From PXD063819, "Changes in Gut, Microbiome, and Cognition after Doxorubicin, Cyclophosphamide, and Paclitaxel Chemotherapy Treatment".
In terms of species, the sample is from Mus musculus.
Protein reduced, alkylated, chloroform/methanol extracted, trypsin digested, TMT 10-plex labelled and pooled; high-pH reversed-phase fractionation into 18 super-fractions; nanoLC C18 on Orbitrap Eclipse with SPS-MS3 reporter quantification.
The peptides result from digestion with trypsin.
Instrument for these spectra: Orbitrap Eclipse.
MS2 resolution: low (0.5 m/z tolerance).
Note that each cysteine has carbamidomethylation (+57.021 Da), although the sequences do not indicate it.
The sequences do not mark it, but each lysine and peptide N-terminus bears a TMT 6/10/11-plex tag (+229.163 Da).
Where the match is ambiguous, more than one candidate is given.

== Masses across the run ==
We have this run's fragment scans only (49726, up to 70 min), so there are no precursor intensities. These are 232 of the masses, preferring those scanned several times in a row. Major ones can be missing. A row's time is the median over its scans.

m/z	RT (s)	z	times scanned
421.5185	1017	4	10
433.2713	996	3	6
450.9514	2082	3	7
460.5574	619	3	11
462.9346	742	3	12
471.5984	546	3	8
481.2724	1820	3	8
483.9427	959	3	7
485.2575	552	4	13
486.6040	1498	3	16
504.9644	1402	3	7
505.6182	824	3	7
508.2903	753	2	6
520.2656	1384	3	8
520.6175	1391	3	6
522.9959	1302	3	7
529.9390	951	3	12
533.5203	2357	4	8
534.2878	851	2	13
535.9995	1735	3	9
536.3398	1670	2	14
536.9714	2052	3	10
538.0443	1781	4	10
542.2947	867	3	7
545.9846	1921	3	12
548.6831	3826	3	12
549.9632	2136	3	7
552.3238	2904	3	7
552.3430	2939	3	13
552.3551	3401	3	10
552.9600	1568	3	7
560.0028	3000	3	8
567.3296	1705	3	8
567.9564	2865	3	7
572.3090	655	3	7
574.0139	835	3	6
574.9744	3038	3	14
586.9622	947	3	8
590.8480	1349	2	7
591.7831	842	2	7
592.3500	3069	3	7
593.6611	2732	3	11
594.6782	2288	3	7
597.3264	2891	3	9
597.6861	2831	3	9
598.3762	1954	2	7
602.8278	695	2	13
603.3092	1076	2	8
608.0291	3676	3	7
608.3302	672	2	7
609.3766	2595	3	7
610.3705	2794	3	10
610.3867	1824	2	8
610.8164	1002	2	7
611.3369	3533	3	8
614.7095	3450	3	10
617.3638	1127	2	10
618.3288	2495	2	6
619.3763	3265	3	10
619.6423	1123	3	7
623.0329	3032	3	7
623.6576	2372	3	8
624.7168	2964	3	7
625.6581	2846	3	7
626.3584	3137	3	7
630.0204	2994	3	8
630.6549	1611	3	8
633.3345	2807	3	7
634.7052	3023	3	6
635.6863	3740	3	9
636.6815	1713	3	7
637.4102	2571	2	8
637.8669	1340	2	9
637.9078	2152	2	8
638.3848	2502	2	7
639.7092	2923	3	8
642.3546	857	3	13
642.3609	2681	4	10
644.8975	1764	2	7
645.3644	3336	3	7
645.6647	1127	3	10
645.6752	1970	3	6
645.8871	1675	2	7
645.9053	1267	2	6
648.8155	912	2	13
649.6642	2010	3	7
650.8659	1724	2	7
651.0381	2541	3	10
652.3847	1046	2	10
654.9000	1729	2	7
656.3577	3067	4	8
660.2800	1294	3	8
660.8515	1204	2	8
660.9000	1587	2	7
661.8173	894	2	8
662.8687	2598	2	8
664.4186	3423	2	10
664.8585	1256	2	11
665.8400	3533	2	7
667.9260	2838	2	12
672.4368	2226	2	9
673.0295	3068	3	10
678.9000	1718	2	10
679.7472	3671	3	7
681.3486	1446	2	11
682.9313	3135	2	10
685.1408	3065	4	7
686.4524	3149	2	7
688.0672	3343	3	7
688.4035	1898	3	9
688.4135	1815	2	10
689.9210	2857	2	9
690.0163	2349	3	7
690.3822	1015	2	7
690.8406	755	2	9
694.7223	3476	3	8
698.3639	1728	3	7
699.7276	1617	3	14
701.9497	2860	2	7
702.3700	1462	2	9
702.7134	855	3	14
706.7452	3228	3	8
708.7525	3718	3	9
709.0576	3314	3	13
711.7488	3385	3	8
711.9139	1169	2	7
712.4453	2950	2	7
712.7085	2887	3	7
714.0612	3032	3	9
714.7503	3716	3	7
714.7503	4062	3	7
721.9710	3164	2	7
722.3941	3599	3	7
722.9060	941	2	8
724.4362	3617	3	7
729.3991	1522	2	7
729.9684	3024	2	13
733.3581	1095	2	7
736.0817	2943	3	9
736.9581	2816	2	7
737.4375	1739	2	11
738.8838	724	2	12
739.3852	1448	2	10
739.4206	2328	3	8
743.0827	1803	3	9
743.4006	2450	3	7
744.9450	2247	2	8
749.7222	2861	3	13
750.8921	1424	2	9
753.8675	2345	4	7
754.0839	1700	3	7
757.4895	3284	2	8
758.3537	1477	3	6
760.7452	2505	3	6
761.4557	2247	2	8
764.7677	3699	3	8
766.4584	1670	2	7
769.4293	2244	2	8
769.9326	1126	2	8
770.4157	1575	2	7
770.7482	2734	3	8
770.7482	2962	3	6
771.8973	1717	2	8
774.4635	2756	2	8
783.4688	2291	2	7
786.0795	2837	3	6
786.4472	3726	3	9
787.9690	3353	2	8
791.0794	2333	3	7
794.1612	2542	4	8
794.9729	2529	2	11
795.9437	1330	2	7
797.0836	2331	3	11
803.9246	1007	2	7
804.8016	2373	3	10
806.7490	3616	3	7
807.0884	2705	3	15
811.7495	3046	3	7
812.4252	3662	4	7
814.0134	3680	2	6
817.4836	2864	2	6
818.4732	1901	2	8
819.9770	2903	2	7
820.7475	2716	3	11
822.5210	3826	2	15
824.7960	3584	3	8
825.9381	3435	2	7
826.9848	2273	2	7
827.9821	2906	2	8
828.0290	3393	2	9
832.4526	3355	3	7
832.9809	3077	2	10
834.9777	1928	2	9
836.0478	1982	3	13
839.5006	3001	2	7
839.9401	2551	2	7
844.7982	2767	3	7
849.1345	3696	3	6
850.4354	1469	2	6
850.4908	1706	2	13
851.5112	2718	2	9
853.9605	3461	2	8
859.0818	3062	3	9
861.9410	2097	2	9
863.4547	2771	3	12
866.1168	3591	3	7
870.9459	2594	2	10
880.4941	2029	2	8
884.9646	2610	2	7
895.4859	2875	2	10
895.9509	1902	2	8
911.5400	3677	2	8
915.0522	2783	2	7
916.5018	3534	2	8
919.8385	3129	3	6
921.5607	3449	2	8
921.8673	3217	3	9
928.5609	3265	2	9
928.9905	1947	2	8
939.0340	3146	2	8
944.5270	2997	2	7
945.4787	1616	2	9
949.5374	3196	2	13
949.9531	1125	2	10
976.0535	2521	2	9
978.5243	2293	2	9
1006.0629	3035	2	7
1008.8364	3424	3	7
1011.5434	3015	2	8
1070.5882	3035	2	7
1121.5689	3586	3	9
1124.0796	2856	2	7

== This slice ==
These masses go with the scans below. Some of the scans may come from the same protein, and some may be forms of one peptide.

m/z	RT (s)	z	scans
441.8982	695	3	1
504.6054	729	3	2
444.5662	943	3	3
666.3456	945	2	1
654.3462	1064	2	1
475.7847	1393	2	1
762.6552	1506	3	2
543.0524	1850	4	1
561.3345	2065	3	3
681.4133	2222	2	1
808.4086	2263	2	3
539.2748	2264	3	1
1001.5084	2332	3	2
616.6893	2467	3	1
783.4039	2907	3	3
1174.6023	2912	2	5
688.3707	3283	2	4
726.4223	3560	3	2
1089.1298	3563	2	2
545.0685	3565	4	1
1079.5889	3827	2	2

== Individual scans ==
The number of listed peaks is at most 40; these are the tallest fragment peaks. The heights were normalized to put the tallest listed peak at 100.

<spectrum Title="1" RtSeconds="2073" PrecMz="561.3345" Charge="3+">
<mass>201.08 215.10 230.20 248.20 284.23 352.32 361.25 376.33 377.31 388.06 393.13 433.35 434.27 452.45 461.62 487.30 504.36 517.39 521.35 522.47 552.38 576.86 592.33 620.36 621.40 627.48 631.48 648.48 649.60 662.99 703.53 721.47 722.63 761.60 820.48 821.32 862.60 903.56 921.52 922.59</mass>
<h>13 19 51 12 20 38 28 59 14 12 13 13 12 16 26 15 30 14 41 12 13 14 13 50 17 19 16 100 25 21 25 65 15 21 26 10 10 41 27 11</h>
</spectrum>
Peak assignments:
y1: 376.33
y2: 504.36
y4: 648.48
y5: 761.60
y6: 862.60
b2: 521.35
b3: 620.36
b4: 721.47
b5: 820.48
b6: 921.52
b6++: 461.62
b4-H2O: 703.53
b6-H2O: 903.56
b6-H2O++: 452.45
b8-H2O++: 552.38
a3: 592.33
y1 M+1: 377.31
b2 M+1: 522.47
b3 M+1: 621.40
y4 M+1: 649.60
b4 M+1: 722.63
b5 M+1: 821.32
b6 M+1: 922.59
Candidates, best first:
* YQVTVTLSGQK	99%

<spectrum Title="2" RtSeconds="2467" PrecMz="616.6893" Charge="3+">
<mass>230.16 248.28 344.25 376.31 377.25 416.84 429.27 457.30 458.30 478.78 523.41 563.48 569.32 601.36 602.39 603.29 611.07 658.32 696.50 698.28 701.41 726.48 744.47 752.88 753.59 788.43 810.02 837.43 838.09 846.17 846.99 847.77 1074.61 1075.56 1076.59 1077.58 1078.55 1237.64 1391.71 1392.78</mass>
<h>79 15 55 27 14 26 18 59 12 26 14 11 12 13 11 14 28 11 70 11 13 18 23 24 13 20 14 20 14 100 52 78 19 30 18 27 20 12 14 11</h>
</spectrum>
Peak assignments:
y4++: 416.84
y9: 1391.71
y9++: 696.50
y10++: 752.88
b1: 344.25
b2: 457.30
b4: 701.41
b5: 788.43
b10++: 837.43
a2: 429.27
precursor-H2O+++: 611.07
b2 M+1: 458.30
y9 M+1: 1392.78
Candidates, best first:
* NLPFSVENKWR	99%

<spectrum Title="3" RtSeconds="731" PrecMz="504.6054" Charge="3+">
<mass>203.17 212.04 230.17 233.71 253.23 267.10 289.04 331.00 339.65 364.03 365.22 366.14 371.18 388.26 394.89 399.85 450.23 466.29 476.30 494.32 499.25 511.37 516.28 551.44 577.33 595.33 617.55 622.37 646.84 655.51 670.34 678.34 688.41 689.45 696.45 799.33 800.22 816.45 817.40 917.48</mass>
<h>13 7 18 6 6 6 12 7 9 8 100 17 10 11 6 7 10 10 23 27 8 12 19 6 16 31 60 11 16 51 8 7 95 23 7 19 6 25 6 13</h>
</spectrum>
Peak assignments:
y3: 388.26
y4: 516.28
y5: 617.55
y6: 688.41
y7: 816.45
y8: 917.48
b3: 595.33
b4: 696.45
y3-NH3: 371.18
y6-H2O: 670.34
y7-H2O++: 399.85
y8-H2O++: 450.23
b3-H2O: 577.33
b4-H2O: 678.34
y6 M+1: 689.45
y7 M+1: 817.40
Candidates, best first:
* TTYTQATQNVR	99%

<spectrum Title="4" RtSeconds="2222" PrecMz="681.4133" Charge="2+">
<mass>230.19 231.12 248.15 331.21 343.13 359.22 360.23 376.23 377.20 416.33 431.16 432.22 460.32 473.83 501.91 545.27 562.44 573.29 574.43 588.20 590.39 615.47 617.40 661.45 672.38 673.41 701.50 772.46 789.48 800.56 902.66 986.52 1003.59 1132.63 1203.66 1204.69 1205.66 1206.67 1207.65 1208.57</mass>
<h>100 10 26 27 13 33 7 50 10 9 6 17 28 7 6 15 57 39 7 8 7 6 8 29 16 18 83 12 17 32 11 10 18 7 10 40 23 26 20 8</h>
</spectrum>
Peak assignments:
y1: 376.23
y2: 562.44
y3: 661.45
y4: 789.48
y5: 902.66
y6: 1003.59
b1: 359.22
b2: 460.32
b3: 573.29
b4: 701.50
b5: 800.56
b6: 986.52
a1: 331.21
a2: 432.22
a3 or y2-NH3: 545.27
y4-NH3 or a5: 772.46
precursor-H2O++: 672.38
b1 M+1: 360.23
y1 M+1: 377.20
b3 M+1: 574.43
Candidates, best first:
* ETLQVWK	99%

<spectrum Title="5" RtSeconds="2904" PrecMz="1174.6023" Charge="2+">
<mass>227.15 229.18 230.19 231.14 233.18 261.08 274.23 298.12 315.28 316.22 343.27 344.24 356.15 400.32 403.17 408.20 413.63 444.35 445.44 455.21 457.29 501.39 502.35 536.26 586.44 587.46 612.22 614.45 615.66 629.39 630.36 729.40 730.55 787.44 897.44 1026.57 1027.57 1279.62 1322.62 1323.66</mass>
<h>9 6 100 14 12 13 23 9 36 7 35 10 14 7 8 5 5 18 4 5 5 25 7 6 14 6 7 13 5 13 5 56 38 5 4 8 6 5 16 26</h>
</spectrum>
Peak assignments:
y2: 274.23
y3: 403.17
y5: 629.39
y7: 787.44
y11: 1322.62
b1: 343.27
b2: 444.35
b3: 501.39
b4: 614.45
b5: 729.40
b8: 1026.57
a1: 315.28
a4: 586.44
b2 M+1: 445.44
b3 M+1: 502.35
y5 M+1: 630.36
b8 M+1: 1027.57
Candidates, best first:
* ITGLDPAEPYFQGTPEEVR	99%

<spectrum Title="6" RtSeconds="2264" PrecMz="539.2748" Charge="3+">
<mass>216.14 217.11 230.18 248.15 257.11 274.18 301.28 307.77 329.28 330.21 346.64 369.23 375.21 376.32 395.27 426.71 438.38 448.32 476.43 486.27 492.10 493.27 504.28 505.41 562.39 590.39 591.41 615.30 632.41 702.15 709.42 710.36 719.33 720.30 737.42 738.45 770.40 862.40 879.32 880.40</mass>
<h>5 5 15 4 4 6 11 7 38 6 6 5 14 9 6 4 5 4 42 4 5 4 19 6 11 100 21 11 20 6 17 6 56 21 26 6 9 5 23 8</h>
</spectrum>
Peak assignments:
y2: 274.18
y3: 375.21
y4: 504.28
y5: 632.41
y6: 719.33
y7: 879.32
b1: 329.28
b2: 476.43
b3: 590.39
b4: 737.42
y2-NH3: 257.11
y4-H2O: 486.27
y5-NH3: 615.30
y5-H2O++: 307.77
y7-NH3: 862.40
a1: 301.28
a2: 448.32
a3: 562.39
a4: 709.42
y4 M+1: 505.41
b3 M+1: 591.41
y6 M+1: 720.30
b4 M+1: 738.45
y7 M+1: 880.40
Candidates, best first:
* VFNFCSQETVR	99%

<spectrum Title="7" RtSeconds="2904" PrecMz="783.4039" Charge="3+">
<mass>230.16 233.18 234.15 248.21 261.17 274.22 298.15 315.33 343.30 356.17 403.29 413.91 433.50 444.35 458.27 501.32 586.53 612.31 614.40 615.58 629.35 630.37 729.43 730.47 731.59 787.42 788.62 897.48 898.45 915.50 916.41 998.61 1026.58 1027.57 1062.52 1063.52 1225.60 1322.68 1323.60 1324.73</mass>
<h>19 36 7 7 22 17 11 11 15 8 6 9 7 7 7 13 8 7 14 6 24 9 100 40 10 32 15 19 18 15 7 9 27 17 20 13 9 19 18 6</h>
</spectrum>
Same neutral mass as scan 5, at another charge and at about the same time. Shared peaks include scan 5's b4, b5, b8, y2, y3, y5, y7 and y11.
Peak assignments:
y2: 274.22
y3: 403.29
y5: 629.35
y7: 787.42
y8: 915.50
y8++: 458.27
y9: 1062.52
y10: 1225.60
y11: 1322.68
b1: 343.30
b2: 444.35
b3: 501.32
b4: 614.40
b5: 729.43
b6++: 413.91
b8: 1026.58
y5-NH3: 612.31
a4: 586.53
a8: 998.61
y5++ or a1: 315.33
b7 or y8-H2O: 897.48
b4 M+1: 615.58
y5 M+1: 630.37
y8 M+1: 916.41
b8 M+1: 1027.57
y9 M+1: 1063.52
y11 M+1: 1323.60
Candidates, best first:
* ITGLDPAEPYFQGTPEEVR	99%

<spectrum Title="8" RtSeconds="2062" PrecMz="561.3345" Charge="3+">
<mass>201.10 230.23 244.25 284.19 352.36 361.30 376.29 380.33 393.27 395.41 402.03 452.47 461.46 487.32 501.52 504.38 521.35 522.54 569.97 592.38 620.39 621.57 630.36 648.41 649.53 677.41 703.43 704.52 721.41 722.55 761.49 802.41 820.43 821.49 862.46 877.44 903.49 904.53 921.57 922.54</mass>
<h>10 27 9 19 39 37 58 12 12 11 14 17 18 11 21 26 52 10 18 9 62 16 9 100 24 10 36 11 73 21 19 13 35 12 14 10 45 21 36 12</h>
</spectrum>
The same precursor as scan 1 and at about the same time. Recurring here: scan 1's b5, b6, b6++, y1, y2, y4, y5 and y6.
Peak assignments:
y1: 376.29
y2: 504.38
y4: 648.41
y5: 761.49
y6: 862.46
b1: 393.27
b2: 521.35
b3: 620.39
b4: 721.41
b4++: 361.30
b5: 820.43
b6: 921.57
b6++: 461.46
y2-NH3: 487.32
y4-H2O: 630.36
b4-H2O: 703.43
b6-H2O: 903.49
b6-H2O++: 452.47
a3: 592.38
b2 M+1: 522.54
b3 M+1: 621.57
y4 M+1: 649.53
b4-H2O M+1: 704.52
b4 M+1: 722.55
b5 M+1: 821.49
b6-H2O M+1: 904.53
b6 M+1: 922.54
Candidates, best first:
* YQVTVTLSGQK	99%

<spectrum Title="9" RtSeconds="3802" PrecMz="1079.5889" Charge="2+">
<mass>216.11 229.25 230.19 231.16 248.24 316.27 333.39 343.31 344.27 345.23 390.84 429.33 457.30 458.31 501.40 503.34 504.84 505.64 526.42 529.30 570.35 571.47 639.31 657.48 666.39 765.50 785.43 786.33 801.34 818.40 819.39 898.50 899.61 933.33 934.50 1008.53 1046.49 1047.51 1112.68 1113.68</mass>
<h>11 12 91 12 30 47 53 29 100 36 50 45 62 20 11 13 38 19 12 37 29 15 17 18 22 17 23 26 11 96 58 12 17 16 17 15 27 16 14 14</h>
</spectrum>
Peak assignments:
y7: 818.40
y8: 933.33
y9: 1046.49
b1: 344.27
b2: 457.30
b3: 570.35
b4: 657.48
b5: 785.43
b6: 898.50
b8: 1112.68
y7-NH3: 801.34
b4-H2O: 639.31
a1: 316.27
a2: 429.33
b2 M+1: 458.31
y7 M+1: 819.39
y9 M+1: 1047.51
Candidates, best first:
* NILSQIVDIDGIWEGTR	99%

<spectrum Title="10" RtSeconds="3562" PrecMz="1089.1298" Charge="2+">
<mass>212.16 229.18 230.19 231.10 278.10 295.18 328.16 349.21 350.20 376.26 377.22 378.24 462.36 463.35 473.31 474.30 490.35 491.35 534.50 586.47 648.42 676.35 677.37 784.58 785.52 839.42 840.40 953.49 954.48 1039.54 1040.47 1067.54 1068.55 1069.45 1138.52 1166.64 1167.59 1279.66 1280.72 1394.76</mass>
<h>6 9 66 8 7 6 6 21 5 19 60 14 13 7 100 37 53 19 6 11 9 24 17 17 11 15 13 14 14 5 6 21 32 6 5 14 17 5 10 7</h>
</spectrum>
Peak assignments:
y1: 376.26
y2: 473.31
y3: 586.47
y5: 784.58
b1: 377.22
b2: 490.35
b3: 676.35
b4: 839.42
b5: 953.49
b6: 1067.54
b7: 1166.64
b8: 1279.66
a1: 349.21
a2: 462.36
a3: 648.42
a6: 1039.54
a7: 1138.52
b1 M+1: 378.24
y2 M+1: 474.30
b2 M+1: 491.35
y5 M+1: 785.52
Candidates, best first:
* FIWYNNVINPTLPK	99%

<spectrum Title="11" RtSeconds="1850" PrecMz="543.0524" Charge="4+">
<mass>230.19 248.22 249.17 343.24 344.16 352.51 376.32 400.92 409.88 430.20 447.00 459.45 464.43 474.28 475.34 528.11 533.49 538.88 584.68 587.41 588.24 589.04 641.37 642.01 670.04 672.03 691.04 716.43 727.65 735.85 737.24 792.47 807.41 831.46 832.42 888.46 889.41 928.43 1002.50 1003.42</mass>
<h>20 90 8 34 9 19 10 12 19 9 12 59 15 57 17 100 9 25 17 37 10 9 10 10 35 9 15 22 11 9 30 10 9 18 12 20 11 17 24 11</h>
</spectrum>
Peak assignments:
y1: 376.32
y4: 716.43
y5: 831.46
b3: 459.45
b10++: 670.04
b11++: 727.65
b14-H2O++: 888.46
y5 M+1: 832.42
Candidates, best first:
* SAAEM(ox)VELYVDLINK	90%

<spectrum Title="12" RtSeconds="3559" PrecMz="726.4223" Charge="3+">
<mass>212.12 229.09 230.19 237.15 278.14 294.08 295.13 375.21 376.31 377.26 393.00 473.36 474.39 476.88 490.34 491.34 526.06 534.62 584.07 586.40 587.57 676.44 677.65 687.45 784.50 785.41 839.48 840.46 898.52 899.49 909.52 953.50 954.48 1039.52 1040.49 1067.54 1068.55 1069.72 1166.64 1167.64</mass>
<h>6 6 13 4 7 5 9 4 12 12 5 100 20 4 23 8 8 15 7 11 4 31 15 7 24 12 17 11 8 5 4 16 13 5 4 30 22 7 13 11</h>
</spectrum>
Same neutral mass as scan 10, at another charge and at about the same time. Shared peaks include scan 10's b4, b5, b6, b7, y1, y2, y3 and y5.
Peak assignments:
y1: 376.31
y2: 473.36
y2++: 237.15
y3: 586.40
y4: 687.45
y5: 784.50
y5++: 393.00
y6: 898.52
b2: 490.34
b3: 676.44
b4: 839.48
b5: 953.50
b6: 1067.54
b7: 1166.64
b7++: 584.07
a6: 1039.52
y2 M+1: 474.39
b2 M+1: 491.34
y3 M+1: 587.57
y5 M+1: 785.41
b4 M+1: 840.46
y6 M+1: 899.49
b6 M+1: 1068.55
b7 M+1: 1167.64
Candidates, best first:
* FIWYNNVINPTLPK	99%

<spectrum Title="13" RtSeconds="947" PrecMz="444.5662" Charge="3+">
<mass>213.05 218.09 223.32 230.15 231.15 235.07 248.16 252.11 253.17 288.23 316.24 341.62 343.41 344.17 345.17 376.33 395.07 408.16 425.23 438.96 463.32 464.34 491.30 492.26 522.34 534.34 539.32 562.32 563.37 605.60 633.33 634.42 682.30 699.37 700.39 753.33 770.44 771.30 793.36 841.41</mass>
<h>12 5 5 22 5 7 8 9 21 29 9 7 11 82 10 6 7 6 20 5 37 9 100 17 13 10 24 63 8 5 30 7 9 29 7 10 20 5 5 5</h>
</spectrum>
Peak assignments:
y2: 288.23
y3: 425.23
y3++: 213.05
y4: 539.32
y5: 699.37
y6: 770.44
y7: 841.41
b1: 344.17
b2: 491.30
b3: 562.32
b4: 633.33
b5: 793.36
y3-NH3: 408.16
y5-NH3: 682.30
y6-NH3: 753.33
a1: 316.24
a2: 463.32
a3: 534.34
b2 M+1: 492.26
b3 M+1: 563.37
b4 M+1: 634.42
y5 M+1: 700.39
y6 M+1: 771.30
Candidates, best first:
* NFAACNHLR	99%

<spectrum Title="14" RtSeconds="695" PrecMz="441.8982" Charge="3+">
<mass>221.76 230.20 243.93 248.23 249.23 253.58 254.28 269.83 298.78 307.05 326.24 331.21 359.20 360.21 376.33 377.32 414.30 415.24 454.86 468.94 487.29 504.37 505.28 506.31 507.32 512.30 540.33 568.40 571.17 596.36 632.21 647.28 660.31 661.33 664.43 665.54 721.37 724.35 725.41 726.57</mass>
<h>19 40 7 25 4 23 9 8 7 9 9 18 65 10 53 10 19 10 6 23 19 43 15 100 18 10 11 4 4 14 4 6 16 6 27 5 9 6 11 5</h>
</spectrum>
Peak assignments:
y1: 376.33
y2: 504.37
y3: 664.43
y4: 721.37
b1: 359.20
b2: 506.31
b4: 660.31
y3-NH3: 647.28
b1 M+1: 360.21
y1 M+1: 377.32
y2 M+1: 505.28
b2 M+1: 507.32
b4 M+1: 661.33
y3 M+1: 665.54
Candidates, best first:
* EM(ox)PGCQK	99%

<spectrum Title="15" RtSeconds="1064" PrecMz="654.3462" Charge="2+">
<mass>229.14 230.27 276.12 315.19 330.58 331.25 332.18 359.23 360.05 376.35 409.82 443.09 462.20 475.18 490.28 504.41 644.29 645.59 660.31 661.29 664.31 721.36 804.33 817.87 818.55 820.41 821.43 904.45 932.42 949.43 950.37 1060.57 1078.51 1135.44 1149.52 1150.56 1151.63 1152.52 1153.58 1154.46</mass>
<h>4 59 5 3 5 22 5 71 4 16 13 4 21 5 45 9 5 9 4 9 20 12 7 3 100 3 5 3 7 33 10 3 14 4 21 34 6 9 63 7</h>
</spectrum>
Relative to scan 14, this peptide measures about 15.99 Da lighter. Shared peaks include scan 14's b1, y1, y2, y3 and y4. Moved by the same mass: that scan's b2 to 490.28, b4 to 644.29.
Peak assignments:
y1: 376.35
y2: 504.41
y3: 664.31
y4: 721.36
y5: 818.55
y5++: 409.82
y6: 949.43
y6++: 475.18
b1: 359.23
b2: 490.28
b4: 644.29
b5: 804.33
a1: 331.25
a2: 462.20
a6: 904.45
precursor-H2O++: 645.59
b1 M+1: 360.05
y6 M+1: 950.37
Candidates, best first:
* EMPGCQK	99%

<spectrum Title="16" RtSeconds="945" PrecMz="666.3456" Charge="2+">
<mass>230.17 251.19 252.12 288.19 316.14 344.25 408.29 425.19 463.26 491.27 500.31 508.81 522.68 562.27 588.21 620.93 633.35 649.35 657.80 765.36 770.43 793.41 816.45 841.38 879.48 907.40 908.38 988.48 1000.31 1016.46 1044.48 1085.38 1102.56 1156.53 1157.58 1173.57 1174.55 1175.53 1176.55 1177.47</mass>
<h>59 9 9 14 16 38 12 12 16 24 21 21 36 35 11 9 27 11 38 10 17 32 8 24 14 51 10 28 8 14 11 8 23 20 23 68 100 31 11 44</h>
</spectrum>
The same neutral mass as scan 13, in a different charge state and at about the same time. The peaks in common include scan 13's b2, b3, b4, b5, y2, y3, y6 and y7.
Peak assignments:
y2: 288.19
y3: 425.19
y6: 770.43
y7: 841.38
y8: 988.48
b1: 344.25
b2: 491.27
b3: 562.27
b4: 633.35
b5: 793.41
b6: 907.40
b7: 1044.48
b7++: 522.68
b8: 1157.58
y3-NH3: 408.29
a1: 316.14
a2: 463.26
a5: 765.36
a6: 879.48
a7: 1016.46
precursor-H2O++: 657.80
b6 M+1: 908.38
Candidates, best first:
* NFAACNHLR	99%

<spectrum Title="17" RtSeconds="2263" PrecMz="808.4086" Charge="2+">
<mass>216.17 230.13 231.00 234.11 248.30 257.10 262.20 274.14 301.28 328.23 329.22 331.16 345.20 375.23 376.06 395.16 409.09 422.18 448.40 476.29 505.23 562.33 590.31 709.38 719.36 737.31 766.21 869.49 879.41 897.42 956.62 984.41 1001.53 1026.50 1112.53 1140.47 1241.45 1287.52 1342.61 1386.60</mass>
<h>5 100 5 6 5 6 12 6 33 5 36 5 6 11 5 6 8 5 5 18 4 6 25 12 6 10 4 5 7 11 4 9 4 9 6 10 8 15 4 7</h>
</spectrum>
Same neutral mass as scan 6, at another charge and at about the same time. The peaks in common include that scan's b1, b2, b3, b4, y2 and y3.
Peak assignments:
y2: 274.14
y3: 375.23
y8: 1026.50
y9: 1140.47
y10: 1287.52
b1: 329.22
b2: 476.29
b3: 590.31
b4: 737.31
b5: 897.42
b6: 984.41
b7: 1112.53
b8: 1241.45
b9: 1342.61
y2-NH3: 257.10
a1: 301.28
a2: 448.40
a3: 562.33
a4: 709.38
a5: 869.49
Candidates, best first:
* VFNFCSQETVR	99%

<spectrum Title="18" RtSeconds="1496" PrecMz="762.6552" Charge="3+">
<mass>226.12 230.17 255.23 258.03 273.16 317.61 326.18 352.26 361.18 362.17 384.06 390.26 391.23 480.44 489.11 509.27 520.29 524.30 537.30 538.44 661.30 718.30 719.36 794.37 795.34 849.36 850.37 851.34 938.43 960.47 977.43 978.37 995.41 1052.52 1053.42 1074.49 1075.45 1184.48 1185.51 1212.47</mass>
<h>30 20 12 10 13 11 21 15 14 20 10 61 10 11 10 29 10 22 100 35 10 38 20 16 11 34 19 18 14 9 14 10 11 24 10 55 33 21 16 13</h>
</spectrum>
Peak assignments:
y3: 361.18
y4: 524.30
y5: 661.30
y6: 718.30
y7: 849.36
y8: 977.43
y9: 1074.49
b1: 390.26
b2: 537.30
b4: 794.37
b6: 938.43
b7: 995.41
b8: 1052.52
b9: 1212.47
y2-NH3: 273.16
y8-NH3: 960.47
a1: 362.17
a2: 509.27
b1 M+1: 391.23
b2 M+1: 538.44
y7 M+1: 850.37
y8 M+1: 978.37
b8 M+1: 1053.42
y9 M+1: 1075.45
Candidates, best first:
* CFPCGSGGCPQMGHYADR	99%

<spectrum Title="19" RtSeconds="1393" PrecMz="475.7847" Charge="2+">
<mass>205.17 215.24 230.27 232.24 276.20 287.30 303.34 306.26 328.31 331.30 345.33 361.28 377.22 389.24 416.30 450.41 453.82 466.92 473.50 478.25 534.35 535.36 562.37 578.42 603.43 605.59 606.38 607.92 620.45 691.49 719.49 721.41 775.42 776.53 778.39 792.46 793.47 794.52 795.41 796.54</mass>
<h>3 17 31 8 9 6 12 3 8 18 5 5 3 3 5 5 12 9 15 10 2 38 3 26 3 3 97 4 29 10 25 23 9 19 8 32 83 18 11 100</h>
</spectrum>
Peak assignments:
y2: 232.24
y3: 345.33
y4: 416.30
y6: 620.45
b1: 331.30
b2: 478.25
b3: 535.36
b4: 606.38
b5: 719.49
b6: 776.53
y2-NH3: 215.24
y3-NH3: 328.31
y6-NH3: 603.43
a1: 303.34
a2: 450.41
a4: 578.42
a5: 691.49
precursor-H2O++: 466.92
Candidates, best first:
* TFGAIGR	99%

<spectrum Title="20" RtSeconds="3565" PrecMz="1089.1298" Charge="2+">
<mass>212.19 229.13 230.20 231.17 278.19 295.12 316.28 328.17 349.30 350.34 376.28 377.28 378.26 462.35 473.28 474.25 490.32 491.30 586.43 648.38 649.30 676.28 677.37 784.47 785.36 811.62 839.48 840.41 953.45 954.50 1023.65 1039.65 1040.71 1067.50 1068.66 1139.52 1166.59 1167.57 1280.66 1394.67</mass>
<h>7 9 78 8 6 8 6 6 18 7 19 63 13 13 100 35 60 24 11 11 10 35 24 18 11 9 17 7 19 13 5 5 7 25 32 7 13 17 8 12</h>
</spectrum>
The same precursor as scan 10 and at about the same time. Shared peaks include scan 10's b4, b5, b6, b7, y1, y2, y3 and y5.
Peak assignments:
y1: 376.28
y2: 473.28
y3: 586.43
y5: 784.47
b1: 377.28
b2: 490.32
b3: 676.28
b4: 839.48
b5: 953.45
b6: 1067.50
b7: 1166.59
a1: 349.30
a2: 462.35
a3: 648.38
a6: 1039.65
b1 M+1: 378.26
y2 M+1: 474.25
b2 M+1: 491.30
y5 M+1: 785.36
b4 M+1: 840.41
b5 M+1: 954.50
Candidates, best first:
* FIWYNNVINPTLPK	99%

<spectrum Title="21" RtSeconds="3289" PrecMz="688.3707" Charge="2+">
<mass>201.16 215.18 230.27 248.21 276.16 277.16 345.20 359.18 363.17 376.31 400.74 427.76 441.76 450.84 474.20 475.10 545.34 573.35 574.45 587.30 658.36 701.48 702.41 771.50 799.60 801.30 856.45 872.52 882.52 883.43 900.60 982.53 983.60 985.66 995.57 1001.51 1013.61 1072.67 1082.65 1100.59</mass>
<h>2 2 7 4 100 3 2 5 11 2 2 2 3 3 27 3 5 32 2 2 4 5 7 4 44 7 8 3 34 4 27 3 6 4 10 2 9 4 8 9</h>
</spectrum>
Peak assignments:
y2: 276.16
y3: 363.17
b1: 359.18
b2: 474.20
b3: 573.35
b5: 799.60
b6: 900.60
b7: 1013.61
b8: 1100.59
y3-H2O: 345.20
b6-H2O: 882.52
b7-H2O: 995.57
b8-H2O: 1082.65
a3: 545.34
a4: 658.36
a5: 771.50
a6: 872.52
a7: 985.66
a8: 1072.67
b2 M+1: 475.10
b3 M+1: 574.45
b6-H2O M+1: 883.43
Candidates, best first:
* EDVLLTLSPC	99%

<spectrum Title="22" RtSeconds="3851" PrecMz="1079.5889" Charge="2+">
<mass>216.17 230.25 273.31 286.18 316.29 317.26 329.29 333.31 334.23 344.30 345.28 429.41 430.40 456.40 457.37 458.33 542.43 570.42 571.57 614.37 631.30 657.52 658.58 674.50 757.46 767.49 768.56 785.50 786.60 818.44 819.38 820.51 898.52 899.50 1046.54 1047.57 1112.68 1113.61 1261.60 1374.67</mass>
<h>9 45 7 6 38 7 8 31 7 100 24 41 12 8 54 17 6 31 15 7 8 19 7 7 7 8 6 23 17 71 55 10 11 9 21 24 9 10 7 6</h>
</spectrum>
Same precursor as scan 9. Shared peaks include scan 9's b2, b3, b4, b5, b6, b8, y7 and y9.
Peak assignments:
y3: 333.31
y7: 818.44
y9: 1046.54
b1: 344.30
b2: 457.37
b3: 570.42
b4: 657.52
b5: 785.50
b6: 898.52
b8: 1112.68
y5-NH3: 631.30
b5-H2O: 767.49
a1: 316.29
a2: 429.41
a3: 542.43
a5: 757.46
b2 M+1: 458.33
b3 M+1: 571.57
b4 M+1: 658.58
Candidates, best first:
* NILSQIVDIDGIWEGTR	99%

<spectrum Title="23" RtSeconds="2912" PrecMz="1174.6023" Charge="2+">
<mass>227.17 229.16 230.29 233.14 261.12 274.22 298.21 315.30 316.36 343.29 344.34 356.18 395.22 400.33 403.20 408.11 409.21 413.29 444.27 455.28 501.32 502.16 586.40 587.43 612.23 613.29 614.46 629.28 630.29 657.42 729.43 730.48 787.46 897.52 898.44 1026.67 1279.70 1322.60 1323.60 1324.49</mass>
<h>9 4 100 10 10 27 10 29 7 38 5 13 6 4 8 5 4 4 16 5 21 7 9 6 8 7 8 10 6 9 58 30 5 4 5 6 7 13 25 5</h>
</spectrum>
The same precursor as scan 5 and at about the same time. Shared peaks include that scan's b4, b5, b8, y2, y3, y5, y7 and y11.
Peak assignments:
y2: 274.22
y3: 403.20
y5: 629.28
y7: 787.46
y11: 1322.60
b1: 343.29
b2: 444.27
b3: 501.32
b4: 614.46
b5: 729.43
b7: 897.52
b8: 1026.67
y5-NH3: 612.23
y8-NH3: 898.44
a1: 315.30
a4: 586.40
b3 M+1: 502.16
b5 M+1: 730.48
Candidates, best first:
* ITGLDPAEPYFQGTPEEVR	99%

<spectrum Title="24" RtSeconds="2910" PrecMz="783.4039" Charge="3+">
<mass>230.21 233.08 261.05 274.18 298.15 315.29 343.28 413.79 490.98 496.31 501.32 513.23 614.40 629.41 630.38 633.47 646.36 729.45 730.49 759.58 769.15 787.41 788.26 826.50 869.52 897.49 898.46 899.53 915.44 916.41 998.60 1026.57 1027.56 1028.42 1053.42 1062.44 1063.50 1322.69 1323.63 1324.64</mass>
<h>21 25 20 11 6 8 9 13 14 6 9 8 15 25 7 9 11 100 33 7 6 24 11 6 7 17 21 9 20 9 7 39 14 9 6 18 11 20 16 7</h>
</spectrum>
The same precursor as scan 7 and at about the same time. The peaks in common include that scan's b6++, b8, y2, y5, y7, y8, y9 and y11.
Peak assignments:
y2: 274.18
y5: 629.41
y7: 787.41
y8: 915.44
y9: 1062.44
y11: 1322.69
b1: 343.28
b3: 501.32
b4: 614.40
b5: 729.45
b6: 826.50
b6++: 413.79
b7: 897.49
b8: 1026.57
y8-NH3: 898.46
a7: 869.52
a8: 998.60
y5 M+1: 630.38
b5 M+1: 730.49
y7 M+1: 788.26
y8-NH3 M+1: 899.53
y8 M+1: 916.41
b8 M+1: 1027.56
y9 M+1: 1063.50
y11 M+1: 1323.63
Candidates, best first:
* ITGLDPAEPYFQGTPEEVR	99%

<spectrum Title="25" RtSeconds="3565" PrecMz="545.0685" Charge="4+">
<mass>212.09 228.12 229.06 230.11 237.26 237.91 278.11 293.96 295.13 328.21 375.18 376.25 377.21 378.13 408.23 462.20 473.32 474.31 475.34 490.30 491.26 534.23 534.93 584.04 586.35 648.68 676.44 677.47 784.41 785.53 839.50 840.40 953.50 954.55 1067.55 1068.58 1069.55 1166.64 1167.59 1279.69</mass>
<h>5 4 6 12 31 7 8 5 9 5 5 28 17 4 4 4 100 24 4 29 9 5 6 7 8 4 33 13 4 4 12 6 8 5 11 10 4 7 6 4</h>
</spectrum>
The same neutral mass as scan 10, at another charge and at about the same time. Recurring here: scan 10's b5, b6, b7, b8, y1, y2, y3 and y5.
Peak assignments:
y1: 376.25
y2: 473.32
y2++: 237.26
y3: 586.35
y5: 784.41
b2: 490.30
b3: 676.44
b4: 839.50
b5: 953.50
b6: 1067.55
b6++: 534.23
b7: 1166.64
b7++: 584.04
b8: 1279.69
y2 M+1: 474.31
b2 M+1: 491.26
b3 M+1: 677.47
b4 M+1: 840.40
b5 M+1: 954.55
b7 M+1: 1167.59
Candidates, best first:
* FIWYNNVINPTLPK	99%

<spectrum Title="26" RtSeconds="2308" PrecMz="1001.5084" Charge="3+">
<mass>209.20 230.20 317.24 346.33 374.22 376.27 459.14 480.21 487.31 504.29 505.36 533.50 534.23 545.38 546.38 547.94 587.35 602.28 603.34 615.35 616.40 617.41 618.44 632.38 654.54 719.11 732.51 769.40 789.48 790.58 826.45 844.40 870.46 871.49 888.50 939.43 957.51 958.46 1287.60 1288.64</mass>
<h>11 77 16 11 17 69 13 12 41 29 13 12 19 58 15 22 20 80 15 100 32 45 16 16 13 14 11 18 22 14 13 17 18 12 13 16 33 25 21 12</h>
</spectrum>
Peak assignments:
y1: 376.27
y2: 504.29
y3: 617.41
y4: 732.51
y5: 789.48
y6: 888.50
b2: 374.22
b3: 487.31
b4: 615.35
b6: 769.40
b7: 870.46
b8: 957.51
b9++: 547.94
b11++: 654.54
b12++: 719.11
y10-NH3: 1287.60
b8-H2O: 939.43
a4: 587.35
b4 M+1: 616.40
y3 M+1: 618.44
y5 M+1: 790.58
b8 M+1: 958.46
y10-NH3 M+1: 1288.64
Candidates, best first:
* GSLQPGTSHVNEFDSDVDVGDLQK	99%

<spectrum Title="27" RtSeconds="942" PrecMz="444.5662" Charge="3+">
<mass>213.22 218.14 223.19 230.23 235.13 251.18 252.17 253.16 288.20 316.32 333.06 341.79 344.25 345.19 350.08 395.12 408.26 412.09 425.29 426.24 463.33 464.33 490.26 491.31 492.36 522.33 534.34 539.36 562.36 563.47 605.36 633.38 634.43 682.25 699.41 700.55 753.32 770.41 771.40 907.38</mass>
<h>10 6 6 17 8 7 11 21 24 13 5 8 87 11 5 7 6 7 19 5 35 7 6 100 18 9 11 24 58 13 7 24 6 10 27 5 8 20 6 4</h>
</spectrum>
The same precursor as scan 13 and at about the same time. Recurring here: that scan's b3, b4, y2, y3, y3++, y4, y5 and y6.
Peak assignments:
y2: 288.20
y3: 425.29
y3++: 213.22
y4: 539.36
y5: 699.41
y5++: 350.08
y6: 770.41
b1: 344.25
b2: 491.31
b3: 562.36
b4: 633.38
b6: 907.38
y3-NH3: 408.26
y4-NH3: 522.33
a1: 316.32
a2: 463.33
a3: 534.34
y3 M+1: 426.24
b2 M+1: 492.36
b3 M+1: 563.47
b4 M+1: 634.43
y5 M+1: 700.55
y6 M+1: 771.40
Candidates, best first:
* NFAACNHLR	99%

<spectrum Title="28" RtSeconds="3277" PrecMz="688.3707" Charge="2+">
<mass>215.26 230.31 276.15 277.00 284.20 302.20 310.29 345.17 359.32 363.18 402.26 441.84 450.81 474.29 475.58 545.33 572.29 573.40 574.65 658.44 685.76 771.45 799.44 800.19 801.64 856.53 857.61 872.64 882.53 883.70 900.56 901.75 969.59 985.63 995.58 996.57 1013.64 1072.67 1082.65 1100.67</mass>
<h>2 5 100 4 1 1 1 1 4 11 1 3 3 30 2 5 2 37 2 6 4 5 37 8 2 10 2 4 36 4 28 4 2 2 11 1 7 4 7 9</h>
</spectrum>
Same precursor as scan 21 and at about the same time. Recurring here: that scan's b2, b3, b5, b6, b7, b8, y2 and y3.
Peak assignments:
y2: 276.15
y3: 363.18
b1: 359.32
b2: 474.29
b3: 573.40
b5: 799.44
b6: 900.56
b7: 1013.64
b8: 1100.67
y3-H2O: 345.17
b6-H2O: 882.53
b7-H2O: 995.58
b8-H2O: 1082.65
a3: 545.33
a4: 658.44
a5: 771.45
a6: 872.64
a7: 985.63
a8: 1072.67
b6-H2O M+1: 883.70
b6 M+1: 901.75
b7-H2O M+1: 996.57
Candidates, best first:
* EDVLLTLSPC	99%

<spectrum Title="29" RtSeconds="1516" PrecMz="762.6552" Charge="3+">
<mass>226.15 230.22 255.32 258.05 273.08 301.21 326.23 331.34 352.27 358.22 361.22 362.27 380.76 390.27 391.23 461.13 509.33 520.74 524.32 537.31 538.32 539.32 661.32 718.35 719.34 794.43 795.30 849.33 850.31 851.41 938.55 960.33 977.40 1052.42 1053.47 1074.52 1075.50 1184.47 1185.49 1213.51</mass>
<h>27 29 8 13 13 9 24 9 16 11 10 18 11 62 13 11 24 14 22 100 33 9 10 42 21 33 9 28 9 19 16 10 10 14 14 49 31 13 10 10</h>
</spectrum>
The same precursor as scan 18 and at about the same time. Recurring here: that scan's b8, y3, y4, y5, y6, y7, y8 and y9.
Peak assignments:
y3: 361.22
y4: 524.32
y5: 661.32
y5++: 331.34
y6: 718.35
y7: 849.33
y8: 977.40
y9: 1074.52
b1: 390.27
b2: 537.31
b4: 794.43
b5: 851.41
b6: 938.55
b8: 1052.42
y2-NH3: 273.08
a1: 362.27
a2: 509.33
b1 M+1: 391.23
b2 M+1: 538.32
b4 M+1: 795.30
y7 M+1: 850.31
y9 M+1: 1075.50
Candidates, best first:
* CFPCGSGGCPQMGHYADR	99%

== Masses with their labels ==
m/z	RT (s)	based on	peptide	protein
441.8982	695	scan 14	EM(ox)PGCQK	Pnlip (or a close relative)
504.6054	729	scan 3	TTYTQATQNVR	Pnlip
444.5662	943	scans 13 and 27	NFAACNHLR	Pnlip (or a close relative)
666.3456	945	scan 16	NFAACNHLR	Pnlip (or a close relative)
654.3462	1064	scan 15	EMPGCQK	Pnlip (or a close relative)
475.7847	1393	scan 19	TFGAIGR	Pnlip
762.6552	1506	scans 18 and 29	CFPCGSGGCPQMGHYADR	Pnlip
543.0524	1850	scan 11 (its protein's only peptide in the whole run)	SAAEM(ox)VELYVDLINK	Eno4 (rests on one peptide)
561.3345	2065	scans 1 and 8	YQVTVTLSGQK	Pnlip
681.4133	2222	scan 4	ETLQVWK	Renbp
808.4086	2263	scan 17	VFNFCSQETVR	Pnlip
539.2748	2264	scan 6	VFNFCSQETVR	Pnlip
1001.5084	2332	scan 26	GSLQPGTSHVNEFDSDVDVGDLQK	Pnlip
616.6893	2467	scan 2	NLPFSVENKWR	Cox7c
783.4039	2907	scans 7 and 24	ITGLDPAEPYFQGTPEEVR	Pnlip
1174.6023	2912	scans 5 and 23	ITGLDPAEPYFQGTPEEVR	Pnlip
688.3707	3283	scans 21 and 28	EDVLLTLSPC	Pnlip
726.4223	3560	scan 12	FIWYNNVINPTLPK	Pnlip
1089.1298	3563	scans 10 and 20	FIWYNNVINPTLPK	Pnlip
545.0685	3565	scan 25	FIWYNNVINPTLPK	Pnlip
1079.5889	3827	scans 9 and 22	NILSQIVDIDGIWEGTR	Pnlip

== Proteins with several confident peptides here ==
- Scans 1, 3, 5, 6, 7, 8, 9, 10, 12, 13, 14, 15, 16, 17, 18, 19, 20, 21, 22, 23, 24, 25, 26, 27, 28 and 29: 12 peptides of Pancreatic triacylglycerol lipase (Pnlip, Q6P8U6). These scans cover residues 129-139, 182-207, 250-282, 313-330, 357-367, 391-414, 417-430 and 445-465 of its 465 residues. 2 of the peptides could also come from a close relative.